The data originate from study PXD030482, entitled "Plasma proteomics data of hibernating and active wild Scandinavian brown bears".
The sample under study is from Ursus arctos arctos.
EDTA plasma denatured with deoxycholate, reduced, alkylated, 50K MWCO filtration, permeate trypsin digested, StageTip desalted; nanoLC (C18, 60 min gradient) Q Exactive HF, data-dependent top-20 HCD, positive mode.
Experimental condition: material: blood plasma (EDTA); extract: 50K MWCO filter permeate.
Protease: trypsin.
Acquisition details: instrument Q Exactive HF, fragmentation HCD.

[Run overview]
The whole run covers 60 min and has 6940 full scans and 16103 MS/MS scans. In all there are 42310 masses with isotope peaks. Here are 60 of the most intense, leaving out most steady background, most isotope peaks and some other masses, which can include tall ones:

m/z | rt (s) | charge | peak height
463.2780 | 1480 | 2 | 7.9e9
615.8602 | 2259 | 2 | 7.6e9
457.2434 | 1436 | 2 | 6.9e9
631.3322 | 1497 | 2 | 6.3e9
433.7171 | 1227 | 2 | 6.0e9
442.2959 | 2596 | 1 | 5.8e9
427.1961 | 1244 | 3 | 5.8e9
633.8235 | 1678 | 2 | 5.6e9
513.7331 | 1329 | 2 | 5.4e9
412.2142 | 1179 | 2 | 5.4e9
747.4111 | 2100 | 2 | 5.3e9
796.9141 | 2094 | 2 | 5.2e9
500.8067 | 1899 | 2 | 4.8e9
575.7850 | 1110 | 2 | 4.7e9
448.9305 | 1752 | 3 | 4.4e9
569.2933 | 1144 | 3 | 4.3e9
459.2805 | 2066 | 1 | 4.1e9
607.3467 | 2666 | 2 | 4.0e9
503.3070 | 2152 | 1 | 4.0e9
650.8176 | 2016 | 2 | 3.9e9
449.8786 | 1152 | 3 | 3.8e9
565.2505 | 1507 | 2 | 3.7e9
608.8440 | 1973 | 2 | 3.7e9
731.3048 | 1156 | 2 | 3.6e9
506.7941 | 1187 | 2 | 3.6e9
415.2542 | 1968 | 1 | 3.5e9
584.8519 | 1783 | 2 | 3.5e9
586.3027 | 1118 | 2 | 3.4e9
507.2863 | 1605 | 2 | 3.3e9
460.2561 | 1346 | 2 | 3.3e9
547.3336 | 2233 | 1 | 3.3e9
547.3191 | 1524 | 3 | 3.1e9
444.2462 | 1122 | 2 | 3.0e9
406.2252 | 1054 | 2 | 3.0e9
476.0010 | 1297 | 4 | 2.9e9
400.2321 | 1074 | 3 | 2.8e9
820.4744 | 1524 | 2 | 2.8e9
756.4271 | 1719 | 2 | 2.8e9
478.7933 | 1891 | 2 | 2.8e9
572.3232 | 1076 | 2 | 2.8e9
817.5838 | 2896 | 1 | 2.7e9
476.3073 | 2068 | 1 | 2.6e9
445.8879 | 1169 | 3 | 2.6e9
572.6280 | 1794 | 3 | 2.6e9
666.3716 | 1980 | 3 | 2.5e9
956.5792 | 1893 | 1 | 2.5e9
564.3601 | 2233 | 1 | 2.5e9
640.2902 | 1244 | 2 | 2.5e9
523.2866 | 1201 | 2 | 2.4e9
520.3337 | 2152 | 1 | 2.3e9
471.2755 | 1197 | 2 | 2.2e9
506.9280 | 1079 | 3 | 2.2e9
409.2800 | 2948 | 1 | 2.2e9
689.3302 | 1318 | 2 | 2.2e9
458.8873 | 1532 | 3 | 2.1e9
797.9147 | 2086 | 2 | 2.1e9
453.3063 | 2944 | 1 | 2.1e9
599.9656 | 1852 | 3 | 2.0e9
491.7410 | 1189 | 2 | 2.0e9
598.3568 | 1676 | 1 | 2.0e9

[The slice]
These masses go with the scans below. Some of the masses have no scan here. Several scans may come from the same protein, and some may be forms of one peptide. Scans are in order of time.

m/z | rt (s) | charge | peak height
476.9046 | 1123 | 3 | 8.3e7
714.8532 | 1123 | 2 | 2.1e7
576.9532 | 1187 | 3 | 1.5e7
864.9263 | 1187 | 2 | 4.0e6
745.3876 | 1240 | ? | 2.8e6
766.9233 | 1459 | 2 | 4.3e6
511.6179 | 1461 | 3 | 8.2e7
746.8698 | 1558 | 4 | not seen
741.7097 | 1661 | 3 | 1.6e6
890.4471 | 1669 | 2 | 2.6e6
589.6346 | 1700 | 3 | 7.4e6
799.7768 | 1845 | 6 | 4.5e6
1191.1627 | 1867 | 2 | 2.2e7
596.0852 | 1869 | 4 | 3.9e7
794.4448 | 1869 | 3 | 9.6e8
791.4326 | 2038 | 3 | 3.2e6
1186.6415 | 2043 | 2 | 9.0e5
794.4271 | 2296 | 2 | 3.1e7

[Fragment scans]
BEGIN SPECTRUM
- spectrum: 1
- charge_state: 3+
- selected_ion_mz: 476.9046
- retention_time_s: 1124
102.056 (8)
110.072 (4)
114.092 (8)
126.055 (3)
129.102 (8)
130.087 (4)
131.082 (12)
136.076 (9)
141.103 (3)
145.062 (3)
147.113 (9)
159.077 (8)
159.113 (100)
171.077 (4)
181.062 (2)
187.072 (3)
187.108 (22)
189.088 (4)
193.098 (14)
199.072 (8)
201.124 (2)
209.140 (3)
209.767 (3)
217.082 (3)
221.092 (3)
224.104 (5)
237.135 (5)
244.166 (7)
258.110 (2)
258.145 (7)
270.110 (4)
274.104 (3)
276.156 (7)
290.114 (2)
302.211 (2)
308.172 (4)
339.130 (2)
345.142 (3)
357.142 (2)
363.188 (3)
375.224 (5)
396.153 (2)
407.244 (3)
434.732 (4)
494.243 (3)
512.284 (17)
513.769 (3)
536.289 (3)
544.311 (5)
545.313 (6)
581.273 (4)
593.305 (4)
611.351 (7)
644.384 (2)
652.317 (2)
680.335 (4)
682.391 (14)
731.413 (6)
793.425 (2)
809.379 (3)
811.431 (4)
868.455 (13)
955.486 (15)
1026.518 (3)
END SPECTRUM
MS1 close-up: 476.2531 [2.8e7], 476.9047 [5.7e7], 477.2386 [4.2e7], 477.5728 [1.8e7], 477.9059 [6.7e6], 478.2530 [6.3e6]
Proposed peptide: SVESASGEAVHVEK - 0.99
Explained peaks: 159.113 a2, 187.108 b2, 512.284 y4, 955.486 y9, 682.391 y6, 868.455 y8, 131.082 int. SA-CO, 147.113 y1, 159.077 int. SA, 199.072 int. ES-H2O, 129.102 y1-H2O, 102.056 imm E, 276.156 y2, 611.351 y5, 258.145 y2-H2O, 375.224 y3, 237.135 int. VH, 308.172 int. AVH, 130.087 y1-NH3, 434.732 y8++, 110.072 imm H, 811.431 y7, 189.088 int. ES-CO, 1026.518 y10, 217.082 int. ES, 407.244 int. AVHV, 209.140 int. VH-CO, 145.062 int. SG, 345.142 int. ASGE, 274.104 int. SGE, 513.769 y10++, 187.072 int. GE, 793.425 y7-H2O, 258.110 int. GEA

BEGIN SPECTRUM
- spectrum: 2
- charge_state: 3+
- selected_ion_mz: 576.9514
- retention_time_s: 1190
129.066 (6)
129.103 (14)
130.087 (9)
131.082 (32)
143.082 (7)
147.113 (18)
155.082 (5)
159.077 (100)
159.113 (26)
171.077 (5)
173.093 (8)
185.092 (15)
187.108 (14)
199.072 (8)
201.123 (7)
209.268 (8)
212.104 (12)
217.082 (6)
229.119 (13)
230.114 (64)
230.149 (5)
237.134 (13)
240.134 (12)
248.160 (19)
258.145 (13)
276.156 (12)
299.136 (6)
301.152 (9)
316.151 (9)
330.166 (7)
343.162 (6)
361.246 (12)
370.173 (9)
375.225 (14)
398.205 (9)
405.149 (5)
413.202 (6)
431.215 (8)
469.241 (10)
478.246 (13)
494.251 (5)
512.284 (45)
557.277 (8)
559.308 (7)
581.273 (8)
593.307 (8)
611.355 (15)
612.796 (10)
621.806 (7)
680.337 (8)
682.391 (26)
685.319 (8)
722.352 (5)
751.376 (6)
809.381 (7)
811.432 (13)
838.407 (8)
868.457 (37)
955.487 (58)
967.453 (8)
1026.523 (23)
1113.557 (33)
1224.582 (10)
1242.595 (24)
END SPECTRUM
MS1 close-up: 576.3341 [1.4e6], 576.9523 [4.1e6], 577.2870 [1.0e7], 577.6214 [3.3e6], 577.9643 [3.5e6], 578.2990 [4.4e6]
Relative to scan 1, the neutral mass is about 300.14 Da heavier. The peaks in common include that scan's y3, y4, y5, y6, y7, y8, y9 and y10.
Proposed peptide: TGAASVESASGEAVHVEK - 0.99
Explained peaks: 159.077 b2, 230.114 b3, 955.487 y9, 512.284 y4, 868.457 y8, 1113.557 y11, 131.082 a2, 159.113 int. SV-CO, 682.391 y6, 1242.595 y12, 1026.523 y10, 147.113 y1, 611.355 y5, 375.225 y3, 129.103 y1-H2O, 187.108 int. SV, 229.119 int. VE, 237.134 int. VH, 258.145 y2-H2O, 478.246 y9++, 811.432 y7, 212.104 b3-H2O, 276.156 y2, 469.241 b6-H2O, 612.796 y12-H2O++, 1224.582 y12-H2O, 130.087 y1-NH3, 316.151 int. SVE, 301.152 b4, 370.173 b5-H2O, 199.072 int. ES-H2O, 557.277 y11++, 685.319 b8-H2O, 201.123 int. VE-CO, 143.082 int. AA, 621.806 y12++, 217.082 int. ES, 129.066 int. GA

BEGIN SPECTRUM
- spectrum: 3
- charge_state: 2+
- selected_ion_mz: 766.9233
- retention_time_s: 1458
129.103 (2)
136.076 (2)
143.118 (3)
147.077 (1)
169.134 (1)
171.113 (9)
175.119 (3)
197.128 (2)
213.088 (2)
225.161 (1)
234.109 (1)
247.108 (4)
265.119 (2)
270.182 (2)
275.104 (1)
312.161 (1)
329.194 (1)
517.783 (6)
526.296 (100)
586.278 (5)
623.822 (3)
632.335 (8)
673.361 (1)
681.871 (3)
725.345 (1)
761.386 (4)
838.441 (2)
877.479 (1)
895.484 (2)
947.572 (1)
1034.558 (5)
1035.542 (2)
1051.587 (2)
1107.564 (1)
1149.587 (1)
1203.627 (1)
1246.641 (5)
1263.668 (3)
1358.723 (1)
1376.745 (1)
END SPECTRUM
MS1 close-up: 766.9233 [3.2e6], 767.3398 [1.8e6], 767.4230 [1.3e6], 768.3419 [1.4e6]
Proposed peptide: AVVPDPVLRPC(+57.02)PGR - 0.90
Explained peaks: 526.296 y9++, 171.113 b2, 632.335 y11++, 517.783 y9-NH3++, 586.278 y5, 1034.558 y9-NH3, 1246.641 y11-NH3, 623.822 y11-NH3++, 681.871 y12++, 175.119 y1, 1263.668 y11, 143.118 a2, 1051.587 y9, 838.441 y7-NH3, 213.088 int. PD, 270.182 b3, 197.128 int. VP, 1358.723 b13, 169.134 int. VP-CO, 329.194 y3, 947.572 b9, 673.361 y12-NH3++, 1149.587 y10-NH3

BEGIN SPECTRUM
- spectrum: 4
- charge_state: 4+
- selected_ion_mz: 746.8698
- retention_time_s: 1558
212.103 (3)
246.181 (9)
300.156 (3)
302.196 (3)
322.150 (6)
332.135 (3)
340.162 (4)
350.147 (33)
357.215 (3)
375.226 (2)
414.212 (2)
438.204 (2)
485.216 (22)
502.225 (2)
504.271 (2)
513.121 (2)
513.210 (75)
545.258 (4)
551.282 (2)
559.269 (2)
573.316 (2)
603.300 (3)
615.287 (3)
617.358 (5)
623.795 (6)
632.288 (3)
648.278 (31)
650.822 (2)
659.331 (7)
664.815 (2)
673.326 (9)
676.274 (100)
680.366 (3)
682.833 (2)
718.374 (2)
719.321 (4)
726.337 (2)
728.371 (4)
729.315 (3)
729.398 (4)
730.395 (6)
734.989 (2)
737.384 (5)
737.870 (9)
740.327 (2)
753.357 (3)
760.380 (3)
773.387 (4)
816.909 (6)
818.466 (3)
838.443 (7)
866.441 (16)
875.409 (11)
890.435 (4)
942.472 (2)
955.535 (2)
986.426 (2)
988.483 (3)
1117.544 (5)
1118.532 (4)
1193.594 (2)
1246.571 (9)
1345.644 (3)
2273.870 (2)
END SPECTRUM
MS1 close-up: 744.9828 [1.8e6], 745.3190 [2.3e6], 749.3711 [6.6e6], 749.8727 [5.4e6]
Proposed peptide: DTERPS(-18.01)GIPNRFSGSSSGNTHTLTISGAR - 0.35
Explained peaks: 816.909 y17++, 890.435 y18++, 773.387 y16++, 818.466 y8, 603.300 b11++, 955.535 y9, 1193.594 y24++, 502.225 b4

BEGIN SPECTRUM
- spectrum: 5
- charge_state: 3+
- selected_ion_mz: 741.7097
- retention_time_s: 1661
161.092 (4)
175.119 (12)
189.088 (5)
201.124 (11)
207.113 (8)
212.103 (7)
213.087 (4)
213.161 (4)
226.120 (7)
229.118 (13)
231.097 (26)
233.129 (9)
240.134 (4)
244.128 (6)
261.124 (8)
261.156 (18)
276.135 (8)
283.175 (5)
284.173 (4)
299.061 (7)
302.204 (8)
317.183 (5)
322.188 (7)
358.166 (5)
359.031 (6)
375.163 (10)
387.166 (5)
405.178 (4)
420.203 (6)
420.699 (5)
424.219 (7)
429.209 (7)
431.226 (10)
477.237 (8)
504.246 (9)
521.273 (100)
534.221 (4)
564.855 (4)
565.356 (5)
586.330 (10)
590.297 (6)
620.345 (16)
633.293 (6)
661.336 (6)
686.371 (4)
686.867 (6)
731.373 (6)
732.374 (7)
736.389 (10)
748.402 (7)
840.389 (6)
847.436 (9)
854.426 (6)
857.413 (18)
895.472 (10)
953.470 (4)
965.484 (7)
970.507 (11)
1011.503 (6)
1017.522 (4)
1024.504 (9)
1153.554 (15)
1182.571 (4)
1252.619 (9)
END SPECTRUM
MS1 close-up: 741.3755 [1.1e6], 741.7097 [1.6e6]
Proposed peptide: TSKNPNSQIVEEFQVPYNK via the M+1 peak - 0.99
Explained peaks: 521.273 y4, 857.413 b8, 261.156 y2, 620.345 y5, 1153.554 y9, 229.118 int. VE, 201.124 int. VE-CO, 970.507 b9, 895.472 y7, 431.226 b4, 504.246 y4-NH3, 1252.619 y10, 1024.504 y8, 233.129 int. PY-CO, 207.113 b4-H2O++, 477.237 b9-NH3++, 261.124 int. PY, 276.135 int. FQ, 212.103 int. NP, 424.219 y3, 429.209 b8++, 732.374 y6-NH3 isotope, 748.402 y6, 731.373 y6-NH3, 244.128 y2-NH3, 420.203 b8-H2O++, 840.389 b8-NH3, 317.183 b3, 189.088 b2, 387.166 int. EFQ-H2O, 420.699 b8-NH3++, 405.178 int. EFQ, 534.221 int. EEFQ, 953.470 y16++, 161.092 a2, 213.161 int. IV, 1017.522 y17++

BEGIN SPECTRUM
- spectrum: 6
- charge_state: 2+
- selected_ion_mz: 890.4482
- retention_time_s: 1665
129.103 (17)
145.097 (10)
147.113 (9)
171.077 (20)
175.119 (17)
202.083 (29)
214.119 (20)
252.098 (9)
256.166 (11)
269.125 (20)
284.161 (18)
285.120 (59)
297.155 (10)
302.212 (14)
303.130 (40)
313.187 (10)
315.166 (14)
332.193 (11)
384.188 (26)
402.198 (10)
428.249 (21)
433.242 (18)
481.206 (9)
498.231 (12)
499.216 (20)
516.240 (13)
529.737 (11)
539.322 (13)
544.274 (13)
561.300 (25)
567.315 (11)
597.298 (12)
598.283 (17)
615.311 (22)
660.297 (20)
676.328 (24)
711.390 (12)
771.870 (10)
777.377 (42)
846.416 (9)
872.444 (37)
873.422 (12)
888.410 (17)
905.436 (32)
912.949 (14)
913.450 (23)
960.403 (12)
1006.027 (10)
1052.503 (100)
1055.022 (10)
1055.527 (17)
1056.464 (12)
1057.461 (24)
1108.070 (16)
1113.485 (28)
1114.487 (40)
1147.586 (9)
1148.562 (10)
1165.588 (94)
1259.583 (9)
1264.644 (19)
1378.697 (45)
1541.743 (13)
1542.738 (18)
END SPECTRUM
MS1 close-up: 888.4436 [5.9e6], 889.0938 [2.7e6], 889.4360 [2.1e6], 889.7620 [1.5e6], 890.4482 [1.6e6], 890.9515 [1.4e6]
Proposed peptide: SNTVNVIFQTDQTGQK - 0.99
Explained peaks: 1052.503 y9, 1165.588 y10, 285.120 b3-H2O, 1378.697 y12, 777.377 y7, 303.130 b3, 905.436 y8, 202.083 b2, 384.188 b4-H2O, 561.300 y5, 676.328 y6, 615.311 b6, 499.216 b5-NH3, 214.119 int. VN, 1264.644 y11, 433.242 y4, 598.283 b6-NH3, 129.103 y1-H2O, 888.410 y8-NH3, 315.166 y3-NH3, 544.274 y5-NH3, 516.240 b5, 597.298 b6-H2O, 498.231 b5-H2O, 332.193 y3, 1148.562 y10-NH3, 402.198 b4, 313.187 int. VNV, 1147.586 y10-H2O, 147.113 y1

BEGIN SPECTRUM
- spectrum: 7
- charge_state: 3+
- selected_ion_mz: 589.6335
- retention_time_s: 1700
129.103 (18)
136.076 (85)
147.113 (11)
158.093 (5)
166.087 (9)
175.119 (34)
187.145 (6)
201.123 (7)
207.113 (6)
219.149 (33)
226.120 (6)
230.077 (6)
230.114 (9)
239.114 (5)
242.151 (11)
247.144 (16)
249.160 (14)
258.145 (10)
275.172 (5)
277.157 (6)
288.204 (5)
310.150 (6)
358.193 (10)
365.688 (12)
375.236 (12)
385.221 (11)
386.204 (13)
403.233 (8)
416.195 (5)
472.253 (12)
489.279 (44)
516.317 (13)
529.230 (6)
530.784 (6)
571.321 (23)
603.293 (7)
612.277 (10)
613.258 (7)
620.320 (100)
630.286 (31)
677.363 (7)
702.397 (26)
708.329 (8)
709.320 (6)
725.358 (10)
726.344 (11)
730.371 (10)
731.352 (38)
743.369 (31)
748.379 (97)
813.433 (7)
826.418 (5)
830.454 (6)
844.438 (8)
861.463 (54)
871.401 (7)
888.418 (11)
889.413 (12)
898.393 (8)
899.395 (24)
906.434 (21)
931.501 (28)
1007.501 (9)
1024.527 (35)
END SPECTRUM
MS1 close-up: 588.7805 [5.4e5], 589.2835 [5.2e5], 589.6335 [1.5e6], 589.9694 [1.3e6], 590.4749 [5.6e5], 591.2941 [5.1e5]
Proposed peptide: DNGKNTLYLQMNSLR - 0.99
Explained peaks: 620.320 y5, 748.379 y6, 136.076 imm Y, 861.463 y7, 489.279 y4, 731.352 y6-NH3, 1024.527 y8, 175.119 y1, 630.286 b6, 743.369 b7, 906.434 b8, 249.160 int. LY-CO, 889.413 b8-NH3, 365.688 y6-H2O++, 375.236 y3, 472.253 y4-NH3, 726.344 b7-NH3, 888.418 b8-H2O, 242.151 int. LQ, 730.371 y6-H2O, 612.277 b6-H2O, 725.358 b7-H2O, 1007.501 y8-NH3, 844.438 y7-NH3, 613.258 b6-NH3, 201.123 int. SL, 603.293 y5-NH3, 230.077 b2, 277.157 int. LY, 288.204 y2, 158.093 y1-NH3

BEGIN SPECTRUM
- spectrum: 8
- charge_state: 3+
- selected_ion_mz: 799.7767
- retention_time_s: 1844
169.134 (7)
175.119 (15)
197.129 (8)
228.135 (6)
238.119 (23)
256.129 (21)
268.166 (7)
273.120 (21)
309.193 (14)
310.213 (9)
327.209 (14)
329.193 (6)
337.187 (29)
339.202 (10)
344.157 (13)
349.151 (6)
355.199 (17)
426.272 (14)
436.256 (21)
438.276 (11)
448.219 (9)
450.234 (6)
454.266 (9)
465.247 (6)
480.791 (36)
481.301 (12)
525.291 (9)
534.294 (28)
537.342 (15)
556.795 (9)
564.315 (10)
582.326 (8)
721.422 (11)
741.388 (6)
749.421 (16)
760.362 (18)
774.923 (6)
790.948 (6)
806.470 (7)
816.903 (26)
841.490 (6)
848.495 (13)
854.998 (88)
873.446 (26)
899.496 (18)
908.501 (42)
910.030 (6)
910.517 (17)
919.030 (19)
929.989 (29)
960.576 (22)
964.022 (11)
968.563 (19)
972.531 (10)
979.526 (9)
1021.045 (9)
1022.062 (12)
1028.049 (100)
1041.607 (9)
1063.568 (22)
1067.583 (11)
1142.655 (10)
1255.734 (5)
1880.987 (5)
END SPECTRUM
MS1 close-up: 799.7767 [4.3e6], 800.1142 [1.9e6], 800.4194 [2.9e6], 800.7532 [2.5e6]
Proposed peptide: GPTVVQPGIAVVPDP(+15.99)VLRPC(+57.02)PGR - 0.15; GPTVVQPGIAVVPDPVLRP(+15.99)C(+57.02)PGR - 0.15; GPTVVQPGIAVVPDPVLRPC(+57.02)P(+15.99)GR - 0.10
Explained peaks for the first candidate: 908.501 y17++, 337.187 b4-H2O, 534.294 y9++, 238.119 b3-H2O, 436.256 b5-H2O, 256.129 b3, 899.496 y17-H2O++, 355.199 b4, 175.119 y1, 537.342 int. PGIAVV, 426.272 a5, 1022.062 y19++, 1067.583 y9, 964.022 y18-NH3++, 972.531 y18++, 564.315 b6-H2O, 339.202 int. PGIA, 454.266 b5, 582.326 b6, 268.166 int. PGI, 329.193 y3, 774.923 y14++, 228.135 a3

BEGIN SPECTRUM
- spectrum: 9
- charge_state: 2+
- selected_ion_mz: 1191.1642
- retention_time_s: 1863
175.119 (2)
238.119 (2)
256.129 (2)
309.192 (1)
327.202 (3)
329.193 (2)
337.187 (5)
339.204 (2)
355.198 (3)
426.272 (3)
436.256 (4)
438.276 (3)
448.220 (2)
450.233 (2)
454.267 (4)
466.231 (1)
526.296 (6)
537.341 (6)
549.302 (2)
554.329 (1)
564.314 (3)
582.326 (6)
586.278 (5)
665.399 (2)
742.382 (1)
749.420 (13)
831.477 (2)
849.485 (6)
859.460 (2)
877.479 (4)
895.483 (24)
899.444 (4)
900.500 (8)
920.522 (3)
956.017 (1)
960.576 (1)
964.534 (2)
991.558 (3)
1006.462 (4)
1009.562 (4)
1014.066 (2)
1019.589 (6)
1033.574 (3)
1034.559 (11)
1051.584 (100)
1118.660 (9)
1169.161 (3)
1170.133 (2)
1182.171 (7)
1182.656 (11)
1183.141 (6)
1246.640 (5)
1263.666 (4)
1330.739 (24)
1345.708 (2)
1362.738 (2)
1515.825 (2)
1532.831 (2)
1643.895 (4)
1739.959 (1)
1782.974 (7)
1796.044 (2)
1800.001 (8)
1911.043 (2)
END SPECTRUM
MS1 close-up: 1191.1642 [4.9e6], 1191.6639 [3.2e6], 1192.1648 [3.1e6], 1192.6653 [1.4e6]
Relative to scan 3, this peptide measures about 848.48 Da heavier. Recurring here: that scan's y1, y3, y5, y9 and y11. Moved by the same mass: scan 3's b2 to 1019.589 (b11 here), b3 to 1118.660 (b12 here), b9 to 1796.044 (b18 here).
Proposed peptide: GPTVVQPGIAVVPDPVLRPC(+57.02)PGR - 0.99
Explained peaks: 1051.584 y9, 1330.739 b14, 1182.656 p-NH3++, 1034.559 y9-NH3, 1118.660 b12, 1800.001 y17, 900.500 y17++, 1782.974 y17-NH3, 537.341 int. PGIAVV, 1019.589 b11, 849.485 b9, 582.326 b6, 586.278 y5, 1246.640 y11-NH3, 337.187 b4-H2O, 436.256 b5-H2O, 1263.666 y11, 454.267 b5, 564.314 b6-H2O, 355.198 b4, 920.522 b10, 327.202 a4, 426.272 a5, 256.129 b3, 1014.066 y19++, 964.534 y18++, 1515.825 y14-NH3, 238.119 b3-H2O, 1532.831 y14, 1796.044 b18, 1345.708 y12-NH3, 339.204 int. PGIA, 1362.738 y12, 329.193 y3, 1911.043 y18-NH3, 831.477 b9-H2O, 175.119 y1, 742.382 y6, 956.017 y18-NH3++, 554.329 a6

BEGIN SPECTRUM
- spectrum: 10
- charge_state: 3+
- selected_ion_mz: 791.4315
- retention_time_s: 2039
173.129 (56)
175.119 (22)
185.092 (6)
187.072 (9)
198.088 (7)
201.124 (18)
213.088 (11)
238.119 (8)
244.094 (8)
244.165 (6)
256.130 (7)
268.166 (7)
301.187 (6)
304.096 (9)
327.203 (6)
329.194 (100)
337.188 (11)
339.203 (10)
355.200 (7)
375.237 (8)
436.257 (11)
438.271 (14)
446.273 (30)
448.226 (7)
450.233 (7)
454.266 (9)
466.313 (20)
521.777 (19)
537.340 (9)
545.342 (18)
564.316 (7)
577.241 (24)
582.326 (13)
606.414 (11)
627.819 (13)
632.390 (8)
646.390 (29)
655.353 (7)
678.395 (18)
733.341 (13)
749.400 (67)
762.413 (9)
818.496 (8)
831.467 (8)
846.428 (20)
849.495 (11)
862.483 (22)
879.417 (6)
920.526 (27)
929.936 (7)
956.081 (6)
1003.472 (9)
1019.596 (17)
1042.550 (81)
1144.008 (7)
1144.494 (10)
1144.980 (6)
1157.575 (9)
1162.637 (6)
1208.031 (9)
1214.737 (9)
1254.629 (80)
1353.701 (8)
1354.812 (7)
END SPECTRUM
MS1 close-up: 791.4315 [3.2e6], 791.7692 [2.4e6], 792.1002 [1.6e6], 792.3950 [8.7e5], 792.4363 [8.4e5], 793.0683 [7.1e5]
Relative to scan 9, this peptide measures about 9.04 Da lighter. Shared peaks include that scan's b3, b4, b5, b6, b10, b11, y1 and y3. Shifted by that mass: scan 9's y5 to 577.241, y6 to 733.341, y9 to 1042.550, y11 to 1254.629, y12 to 1353.701.
Proposed peptide: GPTVVQPGIAVVPDPVLRPC(+47.98)PGR - 0.85
Explained peaks: 329.194 y3, 1042.550 y9, 1254.629 y11, 173.129 int. TV-CO, 920.526 b10, 577.241 y5, 175.119 y1, 846.428 y7, 466.313 int. PVLR, 521.777 y9++, 678.395 int. PDPVLR, 201.124 int. TV, 1019.596 b11, 438.271 int. PGIAV, 582.326 b6, 627.819 y11++, 733.341 y6, 337.188 b4-H2O, 213.088 int. PD, 436.257 b5-H2O, 339.203 int. PGIA, 1157.575 y10, 762.413 y14++, 454.266 b5, 537.340 int. PGIAVV, 238.119 b3-H2O, 831.467 b9-H2O, 1353.701 y12, 355.200 b4, 564.316 b6-H2O, 268.166 int. PGI, 256.130 b3, 185.092 int. PD-CO, 327.203 a4

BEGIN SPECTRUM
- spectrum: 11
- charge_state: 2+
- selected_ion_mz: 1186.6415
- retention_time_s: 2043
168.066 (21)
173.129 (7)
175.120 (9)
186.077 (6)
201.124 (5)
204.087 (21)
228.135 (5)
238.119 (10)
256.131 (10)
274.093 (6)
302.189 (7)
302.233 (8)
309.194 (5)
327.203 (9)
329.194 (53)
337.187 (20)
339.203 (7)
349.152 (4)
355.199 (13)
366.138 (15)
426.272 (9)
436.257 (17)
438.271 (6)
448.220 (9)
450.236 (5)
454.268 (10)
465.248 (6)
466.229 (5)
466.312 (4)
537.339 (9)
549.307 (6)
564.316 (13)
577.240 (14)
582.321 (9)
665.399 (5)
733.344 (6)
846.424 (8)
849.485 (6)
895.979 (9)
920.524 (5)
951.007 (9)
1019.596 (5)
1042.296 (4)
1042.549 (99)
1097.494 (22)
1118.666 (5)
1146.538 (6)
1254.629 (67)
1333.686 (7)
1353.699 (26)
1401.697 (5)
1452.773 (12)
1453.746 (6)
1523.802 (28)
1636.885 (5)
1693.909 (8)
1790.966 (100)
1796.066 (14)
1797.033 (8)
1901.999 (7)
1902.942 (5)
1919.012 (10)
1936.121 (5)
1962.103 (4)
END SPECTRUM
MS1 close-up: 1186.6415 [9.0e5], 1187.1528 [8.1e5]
The same neutral mass as scan 10, in a different charge state and at about the same time. Shared peaks include that scan's y1, y3, y5, y6, y7, y9, y11 and y12.
Proposed peptide: GPTVVQPGIAVVPDPVLRPC(+47.98)PGR - 0.90
Explained peaks: 1790.966 y17, 1042.549 y9, 1254.629 y11, 329.194 y3, 1523.802 y14, 1353.699 y12, 337.187 b4-H2O, 436.257 b5-H2O, 577.240 y5, 1796.066 b18, 355.199 b4, 564.316 b6-H2O, 1452.773 y13, 256.131 b3, 1919.012 y18, 238.119 b3-H2O, 454.268 b5, 582.321 b6, 175.120 y1, 951.007 y18-H2O++, 327.203 a4, 537.339 int. PGIAVV, 426.272 a5, 895.979 y17++, 846.424 y7, 1693.909 y16, 1901.999 y18-NH3, 173.129 int. TV-CO, 339.203 int. PGIA, 438.271 int. PGIAV, 733.344 y6, 849.485 b9, 228.135 a3, 1636.885 y15, 201.124 int. TV, 1019.596 b11, 920.524 b10, 1118.666 b12, 466.312 int. PVLR

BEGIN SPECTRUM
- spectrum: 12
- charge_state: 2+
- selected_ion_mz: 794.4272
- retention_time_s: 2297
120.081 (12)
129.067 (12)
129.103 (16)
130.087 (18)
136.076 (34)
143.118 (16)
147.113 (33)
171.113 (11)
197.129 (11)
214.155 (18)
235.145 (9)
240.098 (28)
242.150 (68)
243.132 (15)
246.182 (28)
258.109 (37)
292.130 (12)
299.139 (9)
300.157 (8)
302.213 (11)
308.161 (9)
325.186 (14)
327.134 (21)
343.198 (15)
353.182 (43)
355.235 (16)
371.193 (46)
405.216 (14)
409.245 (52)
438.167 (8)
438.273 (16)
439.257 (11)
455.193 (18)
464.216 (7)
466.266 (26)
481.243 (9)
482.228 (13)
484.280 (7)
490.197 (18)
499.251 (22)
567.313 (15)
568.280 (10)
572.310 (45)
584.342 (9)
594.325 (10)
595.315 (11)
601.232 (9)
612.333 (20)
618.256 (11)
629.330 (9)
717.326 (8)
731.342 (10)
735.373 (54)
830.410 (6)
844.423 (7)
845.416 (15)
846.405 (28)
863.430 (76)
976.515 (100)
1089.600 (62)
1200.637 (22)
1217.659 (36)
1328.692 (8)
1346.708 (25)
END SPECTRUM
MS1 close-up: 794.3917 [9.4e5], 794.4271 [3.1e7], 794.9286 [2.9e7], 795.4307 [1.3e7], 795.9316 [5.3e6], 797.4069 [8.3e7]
Proposed peptide: AGIEQLIQYYYVK - 0.99
Explained peaks: 976.515 y7, 863.430 y6, 242.150 b3, 1089.600 y8, 735.373 y5, 409.245 y3, 371.193 b4, 572.310 y4, 353.182 b4-H2O, 258.109 int. EQ, 1217.659 y9, 136.076 imm Y, 147.113 y1, 846.405 y6-NH3, 240.098 int. EQ-H2O, 246.182 y2, 1346.708 y10, 1200.637 y9-NH3, 499.251 b5, 327.134 int. YY, 612.333 b6, 214.155 a3, 455.193 int. QYY, 490.197 int. YYY, 130.087 y1-NH3, 143.118 int. GI-CO, 355.235 int. QLI, 129.103 y1-H2O, 343.198 a4, 243.132 int. IE, 405.216 int. IQY, 482.228 b5-NH3, 129.067 b2, 292.130 int. QY, 618.256 int. QYYY, 595.315 b6-NH3, 171.113 int. GI, 594.325 b6-H2O, 568.280 int. IQYY, 584.342 a6, 481.243 b5-H2O, 299.139 int. YY-CO, 300.157 int. GIE, 1328.692 y10-H2O, 484.280 int. IEQL

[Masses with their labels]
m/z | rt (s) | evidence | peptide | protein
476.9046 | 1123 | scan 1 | SVESASGEAVHVEK | AHSG
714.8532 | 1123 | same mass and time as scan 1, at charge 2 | SVESASGEAVHVEK | AHSG
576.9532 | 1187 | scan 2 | TGAASVESASGEAVHVEK | AHSG
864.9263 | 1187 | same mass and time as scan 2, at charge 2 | TGAASVESASGEAVHVEK | AHSG
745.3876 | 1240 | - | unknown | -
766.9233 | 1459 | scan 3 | AVVPDPVLRPC(+57.02)PGR | AHSG
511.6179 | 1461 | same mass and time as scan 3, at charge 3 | AVVPDPVLRPC(+57.02)PGR | AHSG
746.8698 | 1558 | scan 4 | DTERPS(-18.01)GIPNRFSGSSSGNTHTLTISGAR (only a guess) | Ig-like domain-containing protein (A0A452SXG8), if the peptide is right
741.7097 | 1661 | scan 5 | TSKNPNSQIVEEFQVPYNK via the M+1 peak | C1S
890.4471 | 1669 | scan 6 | SNTVNVIFQTDQTGQK | C1S
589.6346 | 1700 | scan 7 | DNGKNTLYLQMNSLR | Ig-like domain-containing protein (A0A452Q8Q7)
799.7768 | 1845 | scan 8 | GPTVVQPGIAVVPDP(+15.99)VLRPC(+57.02)PGR (only a guess) | AHSG, if the peptide is right
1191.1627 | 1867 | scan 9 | GPTVVQPGIAVVPDPVLRPC(+57.02)PGR | AHSG
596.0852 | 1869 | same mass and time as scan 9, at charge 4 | GPTVVQPGIAVVPDPVLRPC(+57.02)PGR | AHSG
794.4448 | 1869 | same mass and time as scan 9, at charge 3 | GPTVVQPGIAVVPDPVLRPC(+57.02)PGR | AHSG
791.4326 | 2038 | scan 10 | GPTVVQPGIAVVPDPVLRPC(+47.98)PGR | AHSG
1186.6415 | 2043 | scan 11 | GPTVVQPGIAVVPDPVLRPC(+47.98)PGR | AHSG
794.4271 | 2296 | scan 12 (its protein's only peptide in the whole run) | AGIEQLIQYYYVK | APOF (rests on one peptide)

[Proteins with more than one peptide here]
- Scans 1, 2, 3, 9, 10 and 11: 4 peptides of Alpha-2-HS-glycoprotein (AHSG, A0A384D8Z2, Ursus maritimus). These scans cover residues 318-358 of its 364 residues. Scan 8 may belong here too.
- Scans 5 and 6: 2 peptides of Complement C1s subcomponent (C1S, A0A452SF74, Ursus americanus). These scans cover residues 93-111 and 271-286 of its 695 residues.